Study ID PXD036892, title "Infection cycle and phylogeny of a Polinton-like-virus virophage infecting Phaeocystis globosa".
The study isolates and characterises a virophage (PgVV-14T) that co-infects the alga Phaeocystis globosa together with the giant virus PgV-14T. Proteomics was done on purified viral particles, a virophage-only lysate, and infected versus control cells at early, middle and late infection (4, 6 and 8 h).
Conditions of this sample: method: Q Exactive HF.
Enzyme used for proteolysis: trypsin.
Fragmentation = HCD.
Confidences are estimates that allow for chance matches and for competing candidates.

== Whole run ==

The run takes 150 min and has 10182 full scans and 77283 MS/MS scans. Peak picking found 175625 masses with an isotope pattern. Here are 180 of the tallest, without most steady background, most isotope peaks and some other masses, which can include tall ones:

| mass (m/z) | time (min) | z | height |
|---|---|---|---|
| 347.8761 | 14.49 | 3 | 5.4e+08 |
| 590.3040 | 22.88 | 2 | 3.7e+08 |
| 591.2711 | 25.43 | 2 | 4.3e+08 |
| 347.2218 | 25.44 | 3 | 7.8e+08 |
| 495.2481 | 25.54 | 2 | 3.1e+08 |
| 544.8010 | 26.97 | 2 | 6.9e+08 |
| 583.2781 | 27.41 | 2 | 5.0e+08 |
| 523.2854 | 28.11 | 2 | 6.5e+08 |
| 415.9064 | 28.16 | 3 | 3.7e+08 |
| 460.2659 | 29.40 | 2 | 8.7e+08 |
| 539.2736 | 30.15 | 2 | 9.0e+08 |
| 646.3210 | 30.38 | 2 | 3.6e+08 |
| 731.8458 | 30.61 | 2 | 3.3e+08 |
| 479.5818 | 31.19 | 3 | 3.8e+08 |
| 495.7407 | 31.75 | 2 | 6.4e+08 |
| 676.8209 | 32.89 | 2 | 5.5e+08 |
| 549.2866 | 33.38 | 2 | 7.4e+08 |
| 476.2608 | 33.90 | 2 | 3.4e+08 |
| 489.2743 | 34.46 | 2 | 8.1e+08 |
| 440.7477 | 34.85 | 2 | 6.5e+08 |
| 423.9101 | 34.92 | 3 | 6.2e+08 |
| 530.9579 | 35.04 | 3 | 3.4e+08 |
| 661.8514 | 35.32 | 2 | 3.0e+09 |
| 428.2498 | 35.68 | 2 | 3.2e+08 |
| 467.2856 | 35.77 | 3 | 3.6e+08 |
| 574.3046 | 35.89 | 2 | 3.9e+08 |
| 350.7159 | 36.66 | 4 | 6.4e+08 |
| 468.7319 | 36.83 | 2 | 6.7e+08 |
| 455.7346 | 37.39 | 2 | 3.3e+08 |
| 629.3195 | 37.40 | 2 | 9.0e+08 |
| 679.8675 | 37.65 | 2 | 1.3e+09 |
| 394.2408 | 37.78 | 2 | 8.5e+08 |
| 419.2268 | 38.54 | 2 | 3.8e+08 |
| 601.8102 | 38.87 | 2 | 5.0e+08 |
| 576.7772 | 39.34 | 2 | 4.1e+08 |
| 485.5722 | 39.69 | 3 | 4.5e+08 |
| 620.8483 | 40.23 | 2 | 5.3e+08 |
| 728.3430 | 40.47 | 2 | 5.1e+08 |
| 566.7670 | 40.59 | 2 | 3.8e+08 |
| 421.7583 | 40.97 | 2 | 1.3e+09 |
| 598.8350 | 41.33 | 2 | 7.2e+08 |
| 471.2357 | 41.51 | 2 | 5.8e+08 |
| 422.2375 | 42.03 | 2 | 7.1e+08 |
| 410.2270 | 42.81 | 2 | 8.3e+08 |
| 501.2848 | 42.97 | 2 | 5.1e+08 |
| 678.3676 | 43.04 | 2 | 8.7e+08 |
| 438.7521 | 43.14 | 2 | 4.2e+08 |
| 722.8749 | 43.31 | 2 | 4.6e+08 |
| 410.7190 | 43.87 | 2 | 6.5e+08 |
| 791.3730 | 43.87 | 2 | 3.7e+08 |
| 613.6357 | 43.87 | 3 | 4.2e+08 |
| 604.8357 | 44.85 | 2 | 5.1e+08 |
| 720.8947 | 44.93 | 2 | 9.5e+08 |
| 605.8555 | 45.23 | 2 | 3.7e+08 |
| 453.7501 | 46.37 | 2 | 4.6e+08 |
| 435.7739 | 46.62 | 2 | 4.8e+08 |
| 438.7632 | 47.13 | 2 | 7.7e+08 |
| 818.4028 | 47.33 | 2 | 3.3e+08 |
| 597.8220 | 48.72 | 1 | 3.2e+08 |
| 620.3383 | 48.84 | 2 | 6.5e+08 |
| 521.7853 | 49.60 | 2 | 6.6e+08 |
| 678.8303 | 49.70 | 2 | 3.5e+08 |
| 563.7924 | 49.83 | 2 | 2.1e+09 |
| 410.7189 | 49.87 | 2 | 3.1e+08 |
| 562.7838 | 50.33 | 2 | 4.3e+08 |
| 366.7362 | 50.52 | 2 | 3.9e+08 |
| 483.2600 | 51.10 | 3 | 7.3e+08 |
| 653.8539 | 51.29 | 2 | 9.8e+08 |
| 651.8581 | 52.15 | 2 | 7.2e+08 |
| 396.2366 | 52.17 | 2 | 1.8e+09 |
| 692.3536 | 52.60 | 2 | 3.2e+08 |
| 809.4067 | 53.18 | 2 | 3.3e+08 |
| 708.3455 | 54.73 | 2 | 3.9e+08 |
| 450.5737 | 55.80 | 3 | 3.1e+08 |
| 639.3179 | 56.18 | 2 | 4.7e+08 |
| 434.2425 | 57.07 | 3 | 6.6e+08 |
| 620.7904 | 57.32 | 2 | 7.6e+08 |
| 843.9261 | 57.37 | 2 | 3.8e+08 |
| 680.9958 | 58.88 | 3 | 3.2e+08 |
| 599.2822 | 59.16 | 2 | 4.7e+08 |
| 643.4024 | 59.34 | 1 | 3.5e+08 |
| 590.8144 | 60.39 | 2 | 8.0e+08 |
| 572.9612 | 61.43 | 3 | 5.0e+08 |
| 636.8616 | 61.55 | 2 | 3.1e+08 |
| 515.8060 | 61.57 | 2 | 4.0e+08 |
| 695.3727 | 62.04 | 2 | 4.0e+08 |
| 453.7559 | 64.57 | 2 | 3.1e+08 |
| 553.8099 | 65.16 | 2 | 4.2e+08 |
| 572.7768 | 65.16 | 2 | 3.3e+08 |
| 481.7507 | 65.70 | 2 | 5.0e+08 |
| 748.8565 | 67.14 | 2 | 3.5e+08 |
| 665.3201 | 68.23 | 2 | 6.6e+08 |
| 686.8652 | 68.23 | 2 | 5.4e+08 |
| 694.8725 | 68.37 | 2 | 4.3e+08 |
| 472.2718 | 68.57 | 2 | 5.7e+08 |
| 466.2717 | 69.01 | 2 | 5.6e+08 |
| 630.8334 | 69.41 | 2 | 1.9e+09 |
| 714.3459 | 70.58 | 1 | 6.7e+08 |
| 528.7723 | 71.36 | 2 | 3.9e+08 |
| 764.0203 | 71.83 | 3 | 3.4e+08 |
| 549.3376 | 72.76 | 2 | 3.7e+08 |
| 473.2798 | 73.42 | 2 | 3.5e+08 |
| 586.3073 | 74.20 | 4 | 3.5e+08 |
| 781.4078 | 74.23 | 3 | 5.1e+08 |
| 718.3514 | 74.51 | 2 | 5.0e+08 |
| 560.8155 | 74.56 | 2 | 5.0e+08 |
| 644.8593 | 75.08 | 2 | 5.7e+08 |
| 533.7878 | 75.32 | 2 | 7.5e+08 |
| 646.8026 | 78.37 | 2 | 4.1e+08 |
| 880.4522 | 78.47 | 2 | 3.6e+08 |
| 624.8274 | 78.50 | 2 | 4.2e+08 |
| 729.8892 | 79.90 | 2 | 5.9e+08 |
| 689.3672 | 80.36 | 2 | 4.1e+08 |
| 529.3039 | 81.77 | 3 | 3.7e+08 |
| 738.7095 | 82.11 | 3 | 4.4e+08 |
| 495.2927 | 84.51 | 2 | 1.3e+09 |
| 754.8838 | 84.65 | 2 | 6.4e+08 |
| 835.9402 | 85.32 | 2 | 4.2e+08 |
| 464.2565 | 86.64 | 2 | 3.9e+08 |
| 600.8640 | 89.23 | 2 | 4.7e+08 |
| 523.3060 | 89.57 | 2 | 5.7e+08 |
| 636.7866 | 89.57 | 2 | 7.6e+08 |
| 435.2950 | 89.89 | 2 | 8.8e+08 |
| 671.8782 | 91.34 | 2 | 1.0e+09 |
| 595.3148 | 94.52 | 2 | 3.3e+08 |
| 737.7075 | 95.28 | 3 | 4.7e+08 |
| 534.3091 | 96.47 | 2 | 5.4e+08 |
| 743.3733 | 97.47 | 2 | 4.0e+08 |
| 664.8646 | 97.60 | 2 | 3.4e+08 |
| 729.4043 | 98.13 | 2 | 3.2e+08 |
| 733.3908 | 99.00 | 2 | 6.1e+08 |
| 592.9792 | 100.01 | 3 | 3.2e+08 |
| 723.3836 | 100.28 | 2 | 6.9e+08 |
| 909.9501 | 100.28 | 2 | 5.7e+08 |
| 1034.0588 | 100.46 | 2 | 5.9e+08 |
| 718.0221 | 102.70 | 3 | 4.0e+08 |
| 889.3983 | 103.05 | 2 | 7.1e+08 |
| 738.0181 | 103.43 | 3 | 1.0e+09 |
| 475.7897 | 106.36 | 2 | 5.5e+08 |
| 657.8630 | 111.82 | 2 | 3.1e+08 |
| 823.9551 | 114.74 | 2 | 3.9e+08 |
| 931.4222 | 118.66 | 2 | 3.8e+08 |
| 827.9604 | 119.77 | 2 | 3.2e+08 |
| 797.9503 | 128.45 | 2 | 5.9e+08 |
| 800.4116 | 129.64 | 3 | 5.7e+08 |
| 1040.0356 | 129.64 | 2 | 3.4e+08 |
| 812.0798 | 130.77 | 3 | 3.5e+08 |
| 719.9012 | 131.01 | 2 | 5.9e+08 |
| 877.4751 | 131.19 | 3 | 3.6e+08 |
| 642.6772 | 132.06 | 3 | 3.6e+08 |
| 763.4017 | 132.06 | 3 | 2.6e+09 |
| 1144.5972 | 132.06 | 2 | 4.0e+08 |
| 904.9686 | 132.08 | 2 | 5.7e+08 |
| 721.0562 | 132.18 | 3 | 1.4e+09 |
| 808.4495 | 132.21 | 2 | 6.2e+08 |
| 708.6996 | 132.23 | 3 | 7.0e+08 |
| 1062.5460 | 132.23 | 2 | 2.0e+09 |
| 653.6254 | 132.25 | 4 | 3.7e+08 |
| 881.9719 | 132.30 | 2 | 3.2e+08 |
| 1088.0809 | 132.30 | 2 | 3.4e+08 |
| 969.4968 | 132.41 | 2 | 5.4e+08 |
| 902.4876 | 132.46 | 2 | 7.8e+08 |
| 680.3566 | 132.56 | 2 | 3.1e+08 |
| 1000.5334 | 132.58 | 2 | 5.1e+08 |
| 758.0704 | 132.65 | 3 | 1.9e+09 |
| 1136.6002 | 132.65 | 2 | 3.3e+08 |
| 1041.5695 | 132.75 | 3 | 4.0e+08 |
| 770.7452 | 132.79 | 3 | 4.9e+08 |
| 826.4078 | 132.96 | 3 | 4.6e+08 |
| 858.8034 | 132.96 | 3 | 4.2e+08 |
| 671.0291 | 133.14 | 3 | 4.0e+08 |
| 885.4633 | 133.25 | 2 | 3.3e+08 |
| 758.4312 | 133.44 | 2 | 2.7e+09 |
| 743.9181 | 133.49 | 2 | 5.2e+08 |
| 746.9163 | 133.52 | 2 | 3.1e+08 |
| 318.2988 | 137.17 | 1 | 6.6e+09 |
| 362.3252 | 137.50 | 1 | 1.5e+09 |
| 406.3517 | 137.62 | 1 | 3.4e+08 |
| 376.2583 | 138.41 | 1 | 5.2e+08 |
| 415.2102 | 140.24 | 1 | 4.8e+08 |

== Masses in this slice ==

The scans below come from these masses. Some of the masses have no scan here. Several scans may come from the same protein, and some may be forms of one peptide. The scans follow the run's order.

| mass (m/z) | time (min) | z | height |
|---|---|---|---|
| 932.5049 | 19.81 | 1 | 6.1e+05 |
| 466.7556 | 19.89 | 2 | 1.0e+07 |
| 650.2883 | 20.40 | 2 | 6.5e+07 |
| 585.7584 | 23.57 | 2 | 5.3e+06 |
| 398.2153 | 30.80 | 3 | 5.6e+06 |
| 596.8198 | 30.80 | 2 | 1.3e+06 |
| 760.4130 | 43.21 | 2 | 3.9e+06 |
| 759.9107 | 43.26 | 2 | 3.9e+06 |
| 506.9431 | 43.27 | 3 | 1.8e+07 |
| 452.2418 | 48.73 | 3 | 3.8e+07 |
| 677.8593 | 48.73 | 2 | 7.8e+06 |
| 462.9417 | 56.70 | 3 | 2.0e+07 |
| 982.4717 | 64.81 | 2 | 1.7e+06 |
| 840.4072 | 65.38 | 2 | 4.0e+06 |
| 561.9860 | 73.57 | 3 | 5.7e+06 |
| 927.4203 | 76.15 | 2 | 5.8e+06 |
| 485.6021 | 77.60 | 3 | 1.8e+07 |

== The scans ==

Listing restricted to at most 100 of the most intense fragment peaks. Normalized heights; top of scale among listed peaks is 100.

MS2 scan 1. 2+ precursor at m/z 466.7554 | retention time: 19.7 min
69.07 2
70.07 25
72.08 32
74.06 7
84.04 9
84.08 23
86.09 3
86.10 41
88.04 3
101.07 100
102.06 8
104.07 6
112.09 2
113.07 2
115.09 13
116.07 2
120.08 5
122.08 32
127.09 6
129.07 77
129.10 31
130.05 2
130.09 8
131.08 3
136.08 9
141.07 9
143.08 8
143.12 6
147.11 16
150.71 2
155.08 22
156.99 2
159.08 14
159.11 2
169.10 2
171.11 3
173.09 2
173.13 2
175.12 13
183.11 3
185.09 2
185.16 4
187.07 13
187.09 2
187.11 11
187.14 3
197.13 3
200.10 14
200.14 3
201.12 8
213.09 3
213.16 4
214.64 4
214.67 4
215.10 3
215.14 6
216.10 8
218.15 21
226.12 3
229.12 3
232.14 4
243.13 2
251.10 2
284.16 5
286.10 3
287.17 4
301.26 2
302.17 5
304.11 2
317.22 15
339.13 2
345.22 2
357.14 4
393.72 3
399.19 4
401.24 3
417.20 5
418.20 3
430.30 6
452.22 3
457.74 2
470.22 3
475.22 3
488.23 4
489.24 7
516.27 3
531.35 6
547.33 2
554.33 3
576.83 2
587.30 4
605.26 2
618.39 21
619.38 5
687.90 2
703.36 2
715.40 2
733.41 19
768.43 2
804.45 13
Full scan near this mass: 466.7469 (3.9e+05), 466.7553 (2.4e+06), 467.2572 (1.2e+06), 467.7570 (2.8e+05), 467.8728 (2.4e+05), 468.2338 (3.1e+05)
Assignment: GAADSTLVAK, high
Protein: glutamate-1-semialdehyde 2,1-aminomutase (PANT1444_LOCUS16460, A0A7S0F5C6, Phaeocystis antarctica)
Labelled peaks:
72.08	V immonium
74.06	T immonium
84.08	K-17 immonium
86.10	L/I immonium
88.04	D immonium
101.07	a(2)
115.09	internal-AA-28
129.07	b(2)
129.10	y(1)-18
130.09	y(1)-17
143.08	internal-AA
143.12	internal-VA-28
147.11	y(1)
159.08	internal-AD-28
171.11	internal-VA
185.16	internal-LV-28
187.07	internal-AD
187.14	internal-TL-28
197.13	internal-TL-18
200.10	b(3)
200.14	y(2)-18
201.12	y(2)-17
213.16	internal-LV
215.14	internal-TL
218.15	y(2)
284.16	internal-STL-18
286.10	internal-DST-18
302.17	internal-STL
304.11	internal-DST
317.22	y(3)
393.72	y(8)-18^2
401.24	internal-STLV
417.20	internal-DSTL
430.30	y(4)
531.35	y(5)
618.39	y(6)
715.40	y(7)-18
733.41	y(7)
804.45	y(8)

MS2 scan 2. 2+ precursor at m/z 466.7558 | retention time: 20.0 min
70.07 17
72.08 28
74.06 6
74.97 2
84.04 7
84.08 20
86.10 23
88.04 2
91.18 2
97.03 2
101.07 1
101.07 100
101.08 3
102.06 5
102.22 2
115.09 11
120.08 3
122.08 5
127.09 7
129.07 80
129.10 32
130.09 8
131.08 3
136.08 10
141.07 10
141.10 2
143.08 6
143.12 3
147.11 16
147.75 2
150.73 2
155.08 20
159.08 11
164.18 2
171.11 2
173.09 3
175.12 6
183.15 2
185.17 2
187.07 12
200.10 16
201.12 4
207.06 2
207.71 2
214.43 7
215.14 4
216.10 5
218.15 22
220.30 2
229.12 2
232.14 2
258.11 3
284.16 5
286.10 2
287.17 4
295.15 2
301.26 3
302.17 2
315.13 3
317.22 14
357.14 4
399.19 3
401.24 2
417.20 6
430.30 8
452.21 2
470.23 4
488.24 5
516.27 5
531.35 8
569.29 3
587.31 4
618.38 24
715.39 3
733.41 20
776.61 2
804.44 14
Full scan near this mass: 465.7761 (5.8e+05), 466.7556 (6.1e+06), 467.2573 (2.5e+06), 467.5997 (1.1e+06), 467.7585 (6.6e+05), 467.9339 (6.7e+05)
Same precursor as scan 1 and at about the same time. Recurring here: that scan's y(1), y(2), y(3), y(4), y(5), y(6), y(7) and y(8).
Assignment: GAADSTLVAK, high
Protein: glutamate-1-semialdehyde 2,1-aminomutase (PANT1444_LOCUS16460, A0A7S0F5C6, Phaeocystis antarctica)
Labelled peaks:
72.08	V immonium
74.06	T immonium
84.08	K-17 immonium
86.10	L/I immonium
88.04	D immonium
101.07	a(2)
115.09	internal-AA-28
129.07	b(2)
129.10	y(1)-18
130.09	y(1)-17
143.08	internal-AA
143.12	internal-VA-28
147.11	y(1)
159.08	internal-AD-28
171.11	internal-VA
187.07	internal-AD
200.10	b(3)
201.12	y(2)-17
215.14	internal-TL
218.15	y(2)
258.11	internal-AAD
284.16	internal-STL-18
302.17	internal-STL
315.13	b(4)
317.22	y(3)
401.24	internal-STLV
417.20	internal-DSTL
430.30	y(4)
531.35	y(5)
618.38	y(6)
733.41	y(7)
804.44	y(8)

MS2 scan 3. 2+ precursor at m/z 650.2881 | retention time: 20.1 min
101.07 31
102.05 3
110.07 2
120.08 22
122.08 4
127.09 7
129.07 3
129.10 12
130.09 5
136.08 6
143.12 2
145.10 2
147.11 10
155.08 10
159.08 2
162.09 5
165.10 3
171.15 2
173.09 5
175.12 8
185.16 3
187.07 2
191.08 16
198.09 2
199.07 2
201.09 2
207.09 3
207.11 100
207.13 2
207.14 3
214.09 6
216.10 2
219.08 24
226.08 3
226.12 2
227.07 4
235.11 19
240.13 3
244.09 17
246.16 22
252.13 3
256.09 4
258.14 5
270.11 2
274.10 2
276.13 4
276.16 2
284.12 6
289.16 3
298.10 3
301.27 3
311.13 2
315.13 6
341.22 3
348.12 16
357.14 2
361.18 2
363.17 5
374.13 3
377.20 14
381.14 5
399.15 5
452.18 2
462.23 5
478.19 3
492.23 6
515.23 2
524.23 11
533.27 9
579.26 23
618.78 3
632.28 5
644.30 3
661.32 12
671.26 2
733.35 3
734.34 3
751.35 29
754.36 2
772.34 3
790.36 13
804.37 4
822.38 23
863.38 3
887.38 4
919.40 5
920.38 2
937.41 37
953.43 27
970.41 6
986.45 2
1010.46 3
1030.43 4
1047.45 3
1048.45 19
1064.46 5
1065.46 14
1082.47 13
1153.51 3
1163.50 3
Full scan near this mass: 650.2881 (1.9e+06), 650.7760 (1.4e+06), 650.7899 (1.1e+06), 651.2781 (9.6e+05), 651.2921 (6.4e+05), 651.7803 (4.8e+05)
Assignment: unknown

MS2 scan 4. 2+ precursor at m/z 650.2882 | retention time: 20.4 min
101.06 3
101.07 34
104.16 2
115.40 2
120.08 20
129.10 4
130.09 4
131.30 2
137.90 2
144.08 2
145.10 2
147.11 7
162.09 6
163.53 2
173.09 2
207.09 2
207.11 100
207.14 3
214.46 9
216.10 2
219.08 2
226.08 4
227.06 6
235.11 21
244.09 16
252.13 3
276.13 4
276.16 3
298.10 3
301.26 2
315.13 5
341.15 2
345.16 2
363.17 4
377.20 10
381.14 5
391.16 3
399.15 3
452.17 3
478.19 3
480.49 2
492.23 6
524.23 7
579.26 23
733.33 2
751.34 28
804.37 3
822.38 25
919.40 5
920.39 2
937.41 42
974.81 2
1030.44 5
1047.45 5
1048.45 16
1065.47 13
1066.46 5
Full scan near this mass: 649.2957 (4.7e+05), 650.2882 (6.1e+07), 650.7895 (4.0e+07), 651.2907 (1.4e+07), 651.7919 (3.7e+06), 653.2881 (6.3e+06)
Assignment: not identified

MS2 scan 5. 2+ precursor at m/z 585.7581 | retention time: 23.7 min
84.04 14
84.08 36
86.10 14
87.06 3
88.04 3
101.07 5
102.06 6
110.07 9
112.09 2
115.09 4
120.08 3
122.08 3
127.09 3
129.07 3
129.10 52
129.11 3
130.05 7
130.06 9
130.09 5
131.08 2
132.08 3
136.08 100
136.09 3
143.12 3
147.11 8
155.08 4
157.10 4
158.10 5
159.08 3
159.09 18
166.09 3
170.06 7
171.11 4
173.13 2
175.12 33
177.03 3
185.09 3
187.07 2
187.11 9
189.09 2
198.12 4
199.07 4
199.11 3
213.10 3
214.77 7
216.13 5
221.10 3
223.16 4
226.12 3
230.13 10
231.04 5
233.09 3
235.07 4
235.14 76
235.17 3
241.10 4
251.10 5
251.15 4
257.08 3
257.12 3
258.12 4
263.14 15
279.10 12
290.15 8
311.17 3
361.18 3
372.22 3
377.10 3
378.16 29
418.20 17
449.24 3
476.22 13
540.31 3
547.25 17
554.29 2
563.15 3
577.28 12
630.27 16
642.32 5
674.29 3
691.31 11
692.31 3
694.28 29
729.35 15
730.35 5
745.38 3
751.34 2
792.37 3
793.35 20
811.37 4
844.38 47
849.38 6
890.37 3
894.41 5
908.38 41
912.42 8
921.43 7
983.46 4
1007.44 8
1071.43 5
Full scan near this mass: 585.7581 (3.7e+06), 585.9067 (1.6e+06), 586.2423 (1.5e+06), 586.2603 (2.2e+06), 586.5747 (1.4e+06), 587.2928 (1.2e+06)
Assignment: VYDVM[+15.9949]EGGER, high
Protein: Protein SEC13 homolog (PANT1444_LOCUS6257, A0A7S0ECI1, Phaeocystis antarctica)
Labelled peaks:
84.04	E-18 immonium
88.04	D immonium
102.06	E immonium
112.09	R-17 immonium
129.11	R immonium
136.08	Y immonium
159.08	internal-EG-28
175.12	y(1)
187.07	internal-EG
235.14	a(2)
251.10	internal-YD-28
263.14	b(2)
279.10	internal-YD
361.18	y(3)
378.16	b(3)
418.20	y(4)
547.25	y(5)
694.28	y(6)
729.35	y(7)-64
793.35	y(7)
844.38	y(8)-64
890.37	y(8)-18
908.38	y(8)
1007.44	y(9)-64
1071.43	y(9)

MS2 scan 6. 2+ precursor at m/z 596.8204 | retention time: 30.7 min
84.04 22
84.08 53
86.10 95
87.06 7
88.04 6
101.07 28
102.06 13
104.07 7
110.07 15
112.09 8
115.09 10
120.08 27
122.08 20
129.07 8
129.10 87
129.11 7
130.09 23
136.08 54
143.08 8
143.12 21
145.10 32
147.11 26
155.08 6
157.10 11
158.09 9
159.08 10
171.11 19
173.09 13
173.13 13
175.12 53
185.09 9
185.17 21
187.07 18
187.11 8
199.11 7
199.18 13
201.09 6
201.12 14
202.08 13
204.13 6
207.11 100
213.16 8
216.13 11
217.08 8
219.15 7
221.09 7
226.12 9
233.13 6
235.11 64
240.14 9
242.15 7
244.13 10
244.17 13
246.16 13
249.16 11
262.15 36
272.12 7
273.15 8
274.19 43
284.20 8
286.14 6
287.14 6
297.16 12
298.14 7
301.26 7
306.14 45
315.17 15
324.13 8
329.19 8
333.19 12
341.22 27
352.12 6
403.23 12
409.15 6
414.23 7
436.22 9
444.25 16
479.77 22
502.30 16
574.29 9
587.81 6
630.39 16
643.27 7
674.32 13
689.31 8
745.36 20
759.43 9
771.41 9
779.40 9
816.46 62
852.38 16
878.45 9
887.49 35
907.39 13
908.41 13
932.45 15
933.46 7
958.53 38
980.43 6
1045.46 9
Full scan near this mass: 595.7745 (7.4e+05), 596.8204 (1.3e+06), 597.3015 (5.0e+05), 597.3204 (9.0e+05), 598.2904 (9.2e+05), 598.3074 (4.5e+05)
Assignment: SFAAGEKVEVR, high
Protein: Chromo domain-containing protein (PANT1444_LOCUS3348, A0A7S0HF41, Phaeocystis antarctica)
Labelled peaks:
84.04	E-18 immonium
84.08	K-17 immonium
102.06	E immonium
112.09	R-17 immonium
120.08	F immonium
129.11	R immonium
158.09	y(1)-17
175.12	y(1)
207.11	a(2)
235.11	b(2)
274.19	y(2)
297.16	internal-GEK-18
306.14	b(3)
315.17	internal-GEK
403.23	y(3)
414.23	internal-GEKV
444.25	y(8)^2
479.77	y(9)^2
502.30	y(4)
587.81	precursor-18^2
630.39	y(5)
759.43	y(6)
816.46	y(7)
887.49	y(8)
958.53	y(9)

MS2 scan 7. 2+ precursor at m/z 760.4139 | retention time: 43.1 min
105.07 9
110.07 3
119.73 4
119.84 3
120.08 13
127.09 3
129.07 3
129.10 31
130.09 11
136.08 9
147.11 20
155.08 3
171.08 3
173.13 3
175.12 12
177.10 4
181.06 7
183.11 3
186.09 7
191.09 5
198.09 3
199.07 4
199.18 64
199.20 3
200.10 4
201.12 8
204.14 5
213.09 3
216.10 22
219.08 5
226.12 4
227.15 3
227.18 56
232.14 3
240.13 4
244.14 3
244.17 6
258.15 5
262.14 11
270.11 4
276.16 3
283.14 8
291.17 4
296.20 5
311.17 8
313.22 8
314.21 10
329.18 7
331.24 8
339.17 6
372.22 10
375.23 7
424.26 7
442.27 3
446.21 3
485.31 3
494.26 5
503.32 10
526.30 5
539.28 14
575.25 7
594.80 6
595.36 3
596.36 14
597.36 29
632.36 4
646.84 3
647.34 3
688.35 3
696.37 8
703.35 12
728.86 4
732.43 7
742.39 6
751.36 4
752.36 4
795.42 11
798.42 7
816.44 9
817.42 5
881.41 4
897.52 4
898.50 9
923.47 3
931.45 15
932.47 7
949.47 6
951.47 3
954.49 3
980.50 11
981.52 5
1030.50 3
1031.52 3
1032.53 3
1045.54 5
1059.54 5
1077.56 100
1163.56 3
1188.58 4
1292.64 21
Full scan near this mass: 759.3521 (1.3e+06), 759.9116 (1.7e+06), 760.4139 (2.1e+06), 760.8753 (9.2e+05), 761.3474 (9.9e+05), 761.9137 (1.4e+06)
Assignment: ILSQPGQYEKLDK via the M+1 peak, high
Protein: glutamate-1-semialdehyde 2,1-aminomutase (PANT1444_LOCUS16460, A0A7S0F5C6, Phaeocystis antarctica)
Labelled peaks:
127.09	internal-PG-28
129.10	y(1)-18
130.09	y(1)-17
136.08	Y immonium
147.11	y(1)
155.08	internal-PG
173.13	internal-LS-28
183.11	internal-LS-18
186.09	internal-GQ
198.09	internal-SQ-18
199.18	a(2)
201.12	internal-LS
216.10	internal-SQ
226.12	internal-QP
227.18	b(2)
240.13	internal-EK-18
258.15	internal-EK
262.14	y(2)
283.14	internal-QPG
296.20	b(3)-18
311.17	internal-LSQ-18
314.21	b(3)
329.18	internal-LSQ
375.23	y(3)
424.26	b(4)-18
442.27	b(4)
485.31	y(4)-18
503.32	y(4)
539.28	y(9)^2
575.25	internal-PGQYE
594.80	y(10)-17^2
632.36	y(5)
646.84	y(11)^2
647.34	y(11)^2 isotope
703.35	internal-PGQYEK
795.42	y(6)
923.47	y(7)
980.50	y(8)
1059.54	y(9)-18
1077.56	y(9)
1188.58	y(10)-17
1292.64	y(11)

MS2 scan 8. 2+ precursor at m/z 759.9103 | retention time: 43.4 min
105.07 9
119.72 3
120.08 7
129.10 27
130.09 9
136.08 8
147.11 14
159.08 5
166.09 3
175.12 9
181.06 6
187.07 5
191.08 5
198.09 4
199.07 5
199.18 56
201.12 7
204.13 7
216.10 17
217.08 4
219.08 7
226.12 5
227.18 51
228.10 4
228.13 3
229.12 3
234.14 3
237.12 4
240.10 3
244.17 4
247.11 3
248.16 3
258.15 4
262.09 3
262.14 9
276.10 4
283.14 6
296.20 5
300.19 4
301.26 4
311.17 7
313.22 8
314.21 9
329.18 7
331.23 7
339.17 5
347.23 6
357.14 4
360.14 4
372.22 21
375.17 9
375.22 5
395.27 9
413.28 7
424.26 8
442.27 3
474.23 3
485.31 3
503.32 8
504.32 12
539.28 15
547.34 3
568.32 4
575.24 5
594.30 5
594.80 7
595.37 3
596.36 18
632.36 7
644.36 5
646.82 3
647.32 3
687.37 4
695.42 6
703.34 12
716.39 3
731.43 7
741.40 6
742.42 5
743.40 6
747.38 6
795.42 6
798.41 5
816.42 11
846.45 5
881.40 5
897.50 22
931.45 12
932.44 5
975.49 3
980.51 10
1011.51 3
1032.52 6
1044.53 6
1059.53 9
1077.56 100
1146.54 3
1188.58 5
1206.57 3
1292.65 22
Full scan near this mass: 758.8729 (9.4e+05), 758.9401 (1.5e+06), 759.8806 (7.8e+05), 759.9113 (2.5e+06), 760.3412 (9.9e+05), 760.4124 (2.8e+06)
Assignment: ILSQPGQYEKLDK, high
Protein: glutamate-1-semialdehyde 2,1-aminomutase (PANT1444_LOCUS16460, A0A7S0F5C6, Phaeocystis antarctica)
Labelled peaks:
129.10	y(1)-18
130.09	y(1)-17
136.08	Y immonium
147.11	y(1)
198.09	internal-SQ-18
199.18	a(2)
201.12	internal-LS
216.10	internal-SQ
226.12	internal-QP
227.18	b(2)
229.12	internal-LD
258.15	internal-EK
262.14	y(2)
283.14	internal-QPG
296.20	b(3)-18
311.17	internal-LSQ-18
314.21	b(3)
329.18	internal-LSQ
375.22	y(3)
424.26	b(4)-18
442.27	b(4)
485.31	y(4)-18
503.32	y(4)
539.28	y(9)^2
575.24	internal-PGQYE
594.30	y(10)-18^2
594.80	y(10)-17^2
632.36	y(5)
646.82	y(11)^2
647.32	y(11)^2 isotope
703.34	internal-PGQYEK
795.42	y(6)
1077.56	y(9)
1188.58	y(10)-17
1292.65	y(11)

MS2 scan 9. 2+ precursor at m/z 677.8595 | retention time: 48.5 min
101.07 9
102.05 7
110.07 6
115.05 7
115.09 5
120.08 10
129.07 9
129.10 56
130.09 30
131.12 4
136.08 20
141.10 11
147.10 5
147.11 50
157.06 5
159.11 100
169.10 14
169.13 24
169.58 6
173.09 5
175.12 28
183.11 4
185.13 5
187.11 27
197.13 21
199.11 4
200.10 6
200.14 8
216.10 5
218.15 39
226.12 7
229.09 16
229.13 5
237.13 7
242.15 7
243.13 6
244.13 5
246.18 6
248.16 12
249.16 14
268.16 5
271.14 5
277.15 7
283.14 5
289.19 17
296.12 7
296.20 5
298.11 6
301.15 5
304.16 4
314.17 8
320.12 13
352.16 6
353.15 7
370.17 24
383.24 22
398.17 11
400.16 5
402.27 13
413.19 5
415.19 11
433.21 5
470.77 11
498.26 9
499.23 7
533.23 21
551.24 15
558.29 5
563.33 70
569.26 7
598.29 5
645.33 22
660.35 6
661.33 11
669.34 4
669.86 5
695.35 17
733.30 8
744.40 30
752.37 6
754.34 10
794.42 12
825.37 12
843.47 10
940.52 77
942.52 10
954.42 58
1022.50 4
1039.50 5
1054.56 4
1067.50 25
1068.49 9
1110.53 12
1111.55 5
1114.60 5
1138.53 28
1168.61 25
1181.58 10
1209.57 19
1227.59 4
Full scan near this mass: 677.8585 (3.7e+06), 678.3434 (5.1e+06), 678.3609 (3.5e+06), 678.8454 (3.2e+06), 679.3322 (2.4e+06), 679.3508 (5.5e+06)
Assignment: SVGGNPVVFDHVK, high
Protein: glutamate-1-semialdehyde 2,1-aminomutase (PANT1444_LOCUS16460, A0A7S0F5C6, Phaeocystis antarctica)
Labelled peaks:
110.07	H immonium
120.08	F immonium
129.10	y(1)-18
130.09	y(1)-17
147.11	y(1)
159.11	a(2)
169.10	b(2)-18
187.11	b(2)
226.12	b(3)-18
229.09	internal-GGN
244.13	b(3)
246.18	y(2)
283.14	b(4)-18
296.20	internal-PVV
301.15	b(4)
352.16	internal-DHV
383.24	y(3)
398.17	b(5)-17
415.19	b(5)
470.77	y(8)^2
498.26	y(4)
499.23	internal-VFDH
558.29	internal-PVVFD
645.33	y(5)
669.34	precursor-17^2
695.35	internal-PVVFDH
744.40	y(6)
843.47	y(7)
940.52	y(8)
1054.56	y(9)
1168.61	y(11)

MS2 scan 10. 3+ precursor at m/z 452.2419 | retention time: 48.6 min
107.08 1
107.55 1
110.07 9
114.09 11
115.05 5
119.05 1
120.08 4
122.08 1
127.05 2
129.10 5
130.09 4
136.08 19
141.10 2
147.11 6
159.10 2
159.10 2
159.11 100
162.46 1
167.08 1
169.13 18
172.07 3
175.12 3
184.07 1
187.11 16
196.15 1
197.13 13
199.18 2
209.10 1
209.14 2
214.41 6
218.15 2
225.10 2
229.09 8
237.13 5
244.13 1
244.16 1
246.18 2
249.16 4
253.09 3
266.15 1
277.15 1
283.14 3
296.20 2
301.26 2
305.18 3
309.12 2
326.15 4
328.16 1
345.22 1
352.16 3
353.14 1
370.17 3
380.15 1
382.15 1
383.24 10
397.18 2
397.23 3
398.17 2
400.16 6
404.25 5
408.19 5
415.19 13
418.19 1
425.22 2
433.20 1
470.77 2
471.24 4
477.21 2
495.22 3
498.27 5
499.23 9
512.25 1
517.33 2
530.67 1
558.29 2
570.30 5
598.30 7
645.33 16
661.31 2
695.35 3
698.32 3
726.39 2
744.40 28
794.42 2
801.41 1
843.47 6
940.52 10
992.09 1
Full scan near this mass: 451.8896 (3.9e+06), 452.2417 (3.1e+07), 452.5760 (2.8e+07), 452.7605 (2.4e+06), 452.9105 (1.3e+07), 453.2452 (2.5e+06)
Same neutral mass as scan 9, at another charge and at about the same time. The peaks in common include that scan's y(2), y(3), y(4), y(5), y(6), y(7), y(8) and y(8)^2.
Assignment: SVGGNPVVFDHVK, high
Protein: glutamate-1-semialdehyde 2,1-aminomutase (PANT1444_LOCUS16460, A0A7S0F5C6, Phaeocystis antarctica)
Labelled peaks:
110.07	H immonium
115.05	internal-GG
120.08	F immonium
129.10	y(1)-18
130.09	y(1)-17
147.11	y(1)
159.11	a(2)
169.13	internal-PV-28
172.07	internal-GN
187.11	b(2)
197.13	internal-PV
209.14	internal-HV-28
225.10	internal-DH-28
229.09	internal-GGN
237.13	internal-HV
244.13	b(3)
246.18	y(2)
253.09	internal-DH
283.14	b(4)-18
296.20	internal-PVV
326.15	internal-GGNP
328.16	internal-VGGN
352.16	internal-DHV
383.24	y(3)
398.17	b(5)-17
400.16	internal-FDH
415.19	b(5)
470.77	y(8)^2
495.22	b(6)-17
498.27	y(4)
499.23	internal-VFDH
558.29	internal-PVVFD
645.33	y(5)
695.35	internal-PVVFDH
726.39	y(6)-18
744.40	y(6)
843.47	y(7)
940.52	y(8)

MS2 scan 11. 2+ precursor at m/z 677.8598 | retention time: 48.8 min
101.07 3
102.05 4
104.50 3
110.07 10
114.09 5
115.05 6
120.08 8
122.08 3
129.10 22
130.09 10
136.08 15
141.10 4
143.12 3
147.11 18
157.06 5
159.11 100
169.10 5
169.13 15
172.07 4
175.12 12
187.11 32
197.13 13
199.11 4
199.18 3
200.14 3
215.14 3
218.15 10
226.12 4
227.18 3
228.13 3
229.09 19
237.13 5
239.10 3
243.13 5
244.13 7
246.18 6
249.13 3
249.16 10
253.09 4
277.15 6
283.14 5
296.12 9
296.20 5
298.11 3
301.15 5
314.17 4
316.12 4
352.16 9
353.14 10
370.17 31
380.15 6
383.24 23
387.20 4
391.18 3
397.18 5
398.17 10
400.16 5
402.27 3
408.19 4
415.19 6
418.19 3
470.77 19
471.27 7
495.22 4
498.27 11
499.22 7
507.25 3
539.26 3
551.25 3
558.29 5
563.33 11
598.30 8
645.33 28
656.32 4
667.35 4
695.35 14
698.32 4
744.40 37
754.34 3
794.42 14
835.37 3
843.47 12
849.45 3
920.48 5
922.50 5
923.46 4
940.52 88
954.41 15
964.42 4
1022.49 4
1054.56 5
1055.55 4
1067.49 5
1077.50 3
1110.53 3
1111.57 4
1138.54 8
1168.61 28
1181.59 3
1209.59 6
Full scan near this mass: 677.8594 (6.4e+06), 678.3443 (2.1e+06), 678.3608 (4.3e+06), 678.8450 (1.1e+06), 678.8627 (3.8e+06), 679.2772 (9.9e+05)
Same precursor as scan 9 and at about the same time. The peaks in common include scan 9's y(4), y(5), y(6), y(7), y(8), y(8)^2, y(9) and y(11).
Assignment: SVGGNPVVFDHVK, high
Protein: glutamate-1-semialdehyde 2,1-aminomutase (PANT1444_LOCUS16460, A0A7S0F5C6, Phaeocystis antarctica)
Labelled peaks:
110.07	H immonium
115.05	internal-GG
120.08	F immonium
129.10	y(1)-18
130.09	y(1)-17
147.11	y(1)
159.11	a(2)
169.10	b(2)-18
169.13	internal-PV-28
172.07	internal-GN
187.11	b(2)
197.13	internal-PV
226.12	b(3)-18
229.09	internal-GGN
237.13	internal-HV
244.13	b(3)
246.18	y(2)
253.09	internal-DH
283.14	b(4)-18
296.20	internal-PVV
301.15	b(4)
352.16	internal-DHV
383.24	y(3)
387.20	a(5)
397.18	b(5)-18
398.17	b(5)-17
400.16	internal-FDH
415.19	b(5)
470.77	y(8)^2
495.22	b(6)-17
498.27	y(4)
558.29	internal-PVVFD
645.33	y(5)
695.35	internal-PVVFDH
744.40	y(6)
843.47	y(7)
922.50	y(8)-18
940.52	y(8)
1054.56	y(9)
1168.61	y(11)

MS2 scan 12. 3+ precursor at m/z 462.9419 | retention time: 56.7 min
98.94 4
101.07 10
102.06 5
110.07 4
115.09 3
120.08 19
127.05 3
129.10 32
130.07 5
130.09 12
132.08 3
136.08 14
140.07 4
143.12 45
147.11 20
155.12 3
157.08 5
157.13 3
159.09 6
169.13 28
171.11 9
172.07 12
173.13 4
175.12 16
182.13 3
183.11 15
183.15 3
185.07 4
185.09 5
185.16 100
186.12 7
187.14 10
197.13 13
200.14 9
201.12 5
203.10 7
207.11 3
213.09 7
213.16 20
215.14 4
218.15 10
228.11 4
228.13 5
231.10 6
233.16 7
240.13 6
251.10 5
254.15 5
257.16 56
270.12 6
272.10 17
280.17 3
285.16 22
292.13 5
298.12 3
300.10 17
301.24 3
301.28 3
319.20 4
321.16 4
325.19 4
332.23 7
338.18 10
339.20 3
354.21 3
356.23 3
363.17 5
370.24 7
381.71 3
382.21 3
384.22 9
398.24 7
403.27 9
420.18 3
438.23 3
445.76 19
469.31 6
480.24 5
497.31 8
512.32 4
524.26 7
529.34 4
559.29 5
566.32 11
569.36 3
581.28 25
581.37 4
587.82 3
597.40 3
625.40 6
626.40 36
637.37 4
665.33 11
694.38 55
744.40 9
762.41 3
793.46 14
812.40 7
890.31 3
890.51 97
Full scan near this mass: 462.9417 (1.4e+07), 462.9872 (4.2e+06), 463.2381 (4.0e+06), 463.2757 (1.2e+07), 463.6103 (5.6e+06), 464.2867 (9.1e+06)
Assignment: VIGGGLPVGAYAGKK, high
Protein: glutamate-1-semialdehyde 2,1-aminomutase (PANT1444_LOCUS16460, A0A7S0F5C6, Phaeocystis antarctica)
Labelled peaks:
129.10	y(1)-18
130.09	y(1)-17
136.08	Y immonium
147.11	y(1)
172.07	internal-GGG
185.16	a(2)
213.16	b(2)
228.13	internal-IGG
254.15	internal-PVG
257.16	internal-AGK
285.16	internal-IGGG
292.13	internal-GAY
325.19	internal-GGLP
332.23	y(3)
356.23	a(5)
363.17	internal-GAYA
384.22	b(5)
403.27	y(4)
445.76	y(9)^2
469.31	a(6)
497.31	b(6)
559.29	internal-PVGAYA
637.37	y(6)
694.38	y(7)
793.46	y(8)
890.51	y(9)

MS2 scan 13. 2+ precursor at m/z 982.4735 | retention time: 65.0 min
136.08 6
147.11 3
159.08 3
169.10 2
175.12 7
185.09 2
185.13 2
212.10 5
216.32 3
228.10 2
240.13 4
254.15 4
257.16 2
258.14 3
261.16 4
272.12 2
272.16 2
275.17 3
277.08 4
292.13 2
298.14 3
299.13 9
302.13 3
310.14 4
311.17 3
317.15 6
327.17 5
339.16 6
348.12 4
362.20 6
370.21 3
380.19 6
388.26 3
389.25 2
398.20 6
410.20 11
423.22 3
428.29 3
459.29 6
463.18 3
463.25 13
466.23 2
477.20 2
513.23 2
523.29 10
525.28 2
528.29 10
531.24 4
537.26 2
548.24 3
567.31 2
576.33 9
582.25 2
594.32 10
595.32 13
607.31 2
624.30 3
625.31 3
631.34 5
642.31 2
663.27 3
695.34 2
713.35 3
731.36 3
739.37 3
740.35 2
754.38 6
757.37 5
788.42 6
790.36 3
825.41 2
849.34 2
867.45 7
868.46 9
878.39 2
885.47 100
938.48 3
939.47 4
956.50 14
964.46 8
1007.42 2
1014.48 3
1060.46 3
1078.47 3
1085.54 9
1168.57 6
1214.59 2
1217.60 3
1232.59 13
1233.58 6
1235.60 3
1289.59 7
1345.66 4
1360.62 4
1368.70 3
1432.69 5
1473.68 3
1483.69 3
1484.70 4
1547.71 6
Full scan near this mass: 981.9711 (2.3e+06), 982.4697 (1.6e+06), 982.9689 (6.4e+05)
Assignment: ASASVDSLMETPPDISTNK via the M+1 peak, high
Protein: Uncharacterized protein (PANT1444_LOCUS1474, A0A7S0DYE2, Phaeocystis antarctica)
Labelled peaks:
147.11	y(1)
159.08	b(2)
212.10	b(3)-18
261.16	y(2)
299.13	b(4)-18
317.15	b(4)
362.20	y(3)
398.20	b(5)-18
513.23	b(6)-18
531.24	b(6)
713.35	b(8)-18
731.36	b(8)
757.37	y(7)-17
1214.59	y(11)-18
1232.59	y(11)
1345.66	y(12)
1432.69	y(13)
1547.71	y(14)

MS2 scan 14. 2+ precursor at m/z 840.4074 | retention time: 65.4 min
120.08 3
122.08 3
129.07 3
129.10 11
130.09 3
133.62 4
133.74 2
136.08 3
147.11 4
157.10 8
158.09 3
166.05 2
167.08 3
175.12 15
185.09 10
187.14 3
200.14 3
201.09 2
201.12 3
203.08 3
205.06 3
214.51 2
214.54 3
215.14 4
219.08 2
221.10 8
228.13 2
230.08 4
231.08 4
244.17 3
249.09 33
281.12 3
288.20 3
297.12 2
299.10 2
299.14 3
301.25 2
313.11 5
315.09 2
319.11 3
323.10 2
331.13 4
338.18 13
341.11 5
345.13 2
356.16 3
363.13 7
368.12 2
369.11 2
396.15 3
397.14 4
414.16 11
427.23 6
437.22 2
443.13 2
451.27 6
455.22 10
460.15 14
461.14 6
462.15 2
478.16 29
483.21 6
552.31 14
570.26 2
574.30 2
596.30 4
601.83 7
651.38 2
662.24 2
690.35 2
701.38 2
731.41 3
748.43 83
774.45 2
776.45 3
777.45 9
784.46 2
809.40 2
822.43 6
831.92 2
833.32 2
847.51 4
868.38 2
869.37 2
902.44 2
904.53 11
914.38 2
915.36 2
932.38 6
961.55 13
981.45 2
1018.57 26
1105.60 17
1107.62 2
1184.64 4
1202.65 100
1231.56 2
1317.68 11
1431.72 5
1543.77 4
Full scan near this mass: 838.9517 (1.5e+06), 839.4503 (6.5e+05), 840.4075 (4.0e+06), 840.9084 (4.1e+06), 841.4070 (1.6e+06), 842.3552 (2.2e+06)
Assignment: M[+15.9949]TNDPSGGGVPVTLYR, high
Protein: Uncharacterized protein (PANT1444_LOCUS1474, A0A7S0DYE2, Phaeocystis antarctica)
Labelled peaks:
129.10	internal-GV-28
136.08	Y immonium
157.10	internal-GV
158.09	y(1)-17
175.12	y(1)
185.09	b(2)-64
187.14	internal-TL-28
201.12	internal-VT
215.14	internal-TL
221.10	a(2)
230.08	internal-ND
231.08	b(2)-18
249.09	b(2)
299.14	b(3)-64
313.11	internal-TND-18
331.13	internal-TND
338.18	y(2)
345.13	b(3)-18
356.16	internal-PSGGG
363.13	b(3)
414.16	b(4)-64
451.27	y(3)
455.22	internal-PSGGGV
460.15	b(4)-18
461.14	b(4)-17
478.16	b(4)
552.31	y(4)
601.83	y(12)^2
651.38	y(5)
662.24	b(6)
731.41	y(6)-17
748.43	y(6)
847.51	y(7)
868.38	b(10)-64
904.53	y(8)
932.38	b(10)
961.55	y(9)
1018.57	y(10)
1105.60	y(11)
1184.64	y(12)-18
1202.65	y(12)
1317.68	y(13)
1431.72	y(14)

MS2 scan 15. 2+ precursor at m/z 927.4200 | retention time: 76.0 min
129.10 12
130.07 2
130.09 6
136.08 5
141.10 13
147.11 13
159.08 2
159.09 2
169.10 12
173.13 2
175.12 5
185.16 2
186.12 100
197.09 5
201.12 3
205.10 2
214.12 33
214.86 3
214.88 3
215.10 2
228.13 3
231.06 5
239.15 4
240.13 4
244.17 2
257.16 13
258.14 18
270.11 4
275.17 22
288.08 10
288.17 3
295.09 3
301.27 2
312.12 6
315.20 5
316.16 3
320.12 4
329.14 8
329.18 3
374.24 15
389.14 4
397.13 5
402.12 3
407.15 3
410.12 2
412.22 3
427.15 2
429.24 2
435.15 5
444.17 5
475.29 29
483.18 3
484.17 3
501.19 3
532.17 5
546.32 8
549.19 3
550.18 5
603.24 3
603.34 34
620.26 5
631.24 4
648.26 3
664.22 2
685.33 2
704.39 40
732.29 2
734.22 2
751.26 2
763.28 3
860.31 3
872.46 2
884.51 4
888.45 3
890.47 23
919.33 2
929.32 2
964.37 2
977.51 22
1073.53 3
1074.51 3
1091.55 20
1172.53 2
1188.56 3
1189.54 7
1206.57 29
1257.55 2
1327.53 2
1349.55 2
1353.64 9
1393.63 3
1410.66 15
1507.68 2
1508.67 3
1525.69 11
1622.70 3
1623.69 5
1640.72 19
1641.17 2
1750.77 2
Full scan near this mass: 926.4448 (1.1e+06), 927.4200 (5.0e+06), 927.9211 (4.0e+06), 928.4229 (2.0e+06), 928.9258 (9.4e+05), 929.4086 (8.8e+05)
Assignment: NVDDGFDNSWTGATVQK, high
Protein: Chromo domain-containing protein (PANT1444_LOCUS3348, A0A7S0HF41, Phaeocystis antarctica)
Labelled peaks:
129.10	y(1)-18
130.09	y(1)-17
147.11	y(1)
159.08	internal-TG
159.09	W immonium
173.13	internal-TV-28
186.12	a(2)
197.09	b(2)-17
201.12	internal-TV
205.10	internal-GF
214.12	b(2)
215.10	internal-VD
228.13	internal-VQ
231.06	internal-DD
257.16	y(2)-18
258.14	y(2)-17
275.17	y(2)
288.08	internal-DDG
312.12	b(3)-17
320.12	internal-DGF
329.14	b(3)
329.18	internal-TVQ
374.24	y(3)
427.15	b(4)-17
435.15	internal-DDGF
444.17	b(4)
475.29	y(4)
483.18	b(5)-18
484.17	b(5)-17
501.19	b(5)
546.32	y(5)
603.34	y(6)
631.24	b(6)-17
648.26	b(6)
704.39	y(7)
763.28	b(7)
860.31	b(8)-17
872.46	y(8)-18
890.47	y(8)
964.37	b(9)
977.51	y(9)
1073.53	y(10)-18
1074.51	y(10)-17
1091.55	y(10)
1188.56	y(11)-18
1189.54	y(11)-17
1206.57	y(11)
1353.64	y(12)
1393.63	y(13)-17
1410.66	y(13)
1507.68	y(14)-18
1508.67	y(14)-17
1525.69	y(14)
1622.70	y(15)-18
1623.69	y(15)-17
1640.72	y(15)

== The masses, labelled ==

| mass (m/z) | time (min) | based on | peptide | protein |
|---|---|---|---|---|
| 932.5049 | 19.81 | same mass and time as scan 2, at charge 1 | GAADSTLVAK | glutamate-1-semialdehyde 2,1-aminomutase (A0A7S0F5C6) |
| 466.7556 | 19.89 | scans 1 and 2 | GAADSTLVAK | glutamate-1-semialdehyde 2,1-aminomutase (A0A7S0F5C6) |
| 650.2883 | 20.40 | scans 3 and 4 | unknown | - |
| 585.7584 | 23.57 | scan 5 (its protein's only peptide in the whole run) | VYDVM[+15.9949]EGGER | Protein SEC13 homolog (A0A7S0ECI1) (rests on one peptide) |
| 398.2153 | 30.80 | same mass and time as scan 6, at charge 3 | SFAAGEKVEVR | Chromo domain-containing protein (A0A7S0HF41) |
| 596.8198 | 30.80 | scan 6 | SFAAGEKVEVR | Chromo domain-containing protein (A0A7S0HF41) |
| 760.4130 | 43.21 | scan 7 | ILSQPGQYEKLDK via the M+1 peak | glutamate-1-semialdehyde 2,1-aminomutase (A0A7S0F5C6) |
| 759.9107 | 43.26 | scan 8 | ILSQPGQYEKLDK | glutamate-1-semialdehyde 2,1-aminomutase (A0A7S0F5C6) |
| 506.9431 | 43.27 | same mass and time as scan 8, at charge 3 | ILSQPGQYEKLDK | glutamate-1-semialdehyde 2,1-aminomutase (A0A7S0F5C6) |
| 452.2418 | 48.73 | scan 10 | SVGGNPVVFDHVK | glutamate-1-semialdehyde 2,1-aminomutase (A0A7S0F5C6) |
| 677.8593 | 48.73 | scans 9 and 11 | SVGGNPVVFDHVK | glutamate-1-semialdehyde 2,1-aminomutase (A0A7S0F5C6) |
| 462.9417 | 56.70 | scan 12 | VIGGGLPVGAYAGKK | glutamate-1-semialdehyde 2,1-aminomutase (A0A7S0F5C6) |
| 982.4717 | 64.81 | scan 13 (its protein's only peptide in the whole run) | ASASVDSLMETPPDISTNK via the M+1 peak | Uncharacterized protein (A0A7S0DYE2) (rests on one peptide) |
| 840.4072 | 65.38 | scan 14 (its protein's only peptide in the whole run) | M[+15.9949]TNDPSGGGVPVTLYR | Uncharacterized protein (A0A7S0DYE2) (rests on one peptide) |
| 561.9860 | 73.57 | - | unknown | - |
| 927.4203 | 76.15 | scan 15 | NVDDGFDNSWTGATVQK | Chromo domain-containing protein (A0A7S0HF41) |
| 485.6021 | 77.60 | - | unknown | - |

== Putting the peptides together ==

- Scans 1, 2, 7, 8, 9, 10, 11 and 12: 4 peptides of glutamate-1-semialdehyde 2,1-aminomutase (PANT1444_LOCUS16460, A0A7S0F5C6, Phaeocystis antarctica). These scans cover residues 75-87, 218-227, 313-327 and 361-373 of its 472 residues.
- Scans 6 and 15: 2 peptides of Chromo domain-containing protein (PANT1444_LOCUS3348, A0A7S0HF41, Phaeocystis antarctica). These scans cover residues 313-340 of its 442 residues.
- Scans 13 and 14: 2 peptides of Uncharacterized protein (PANT1444_LOCUS1474, A0A7S0DYE2, Phaeocystis antarctica). These scans cover residues 139-157 and 413-428 of its 497 residues.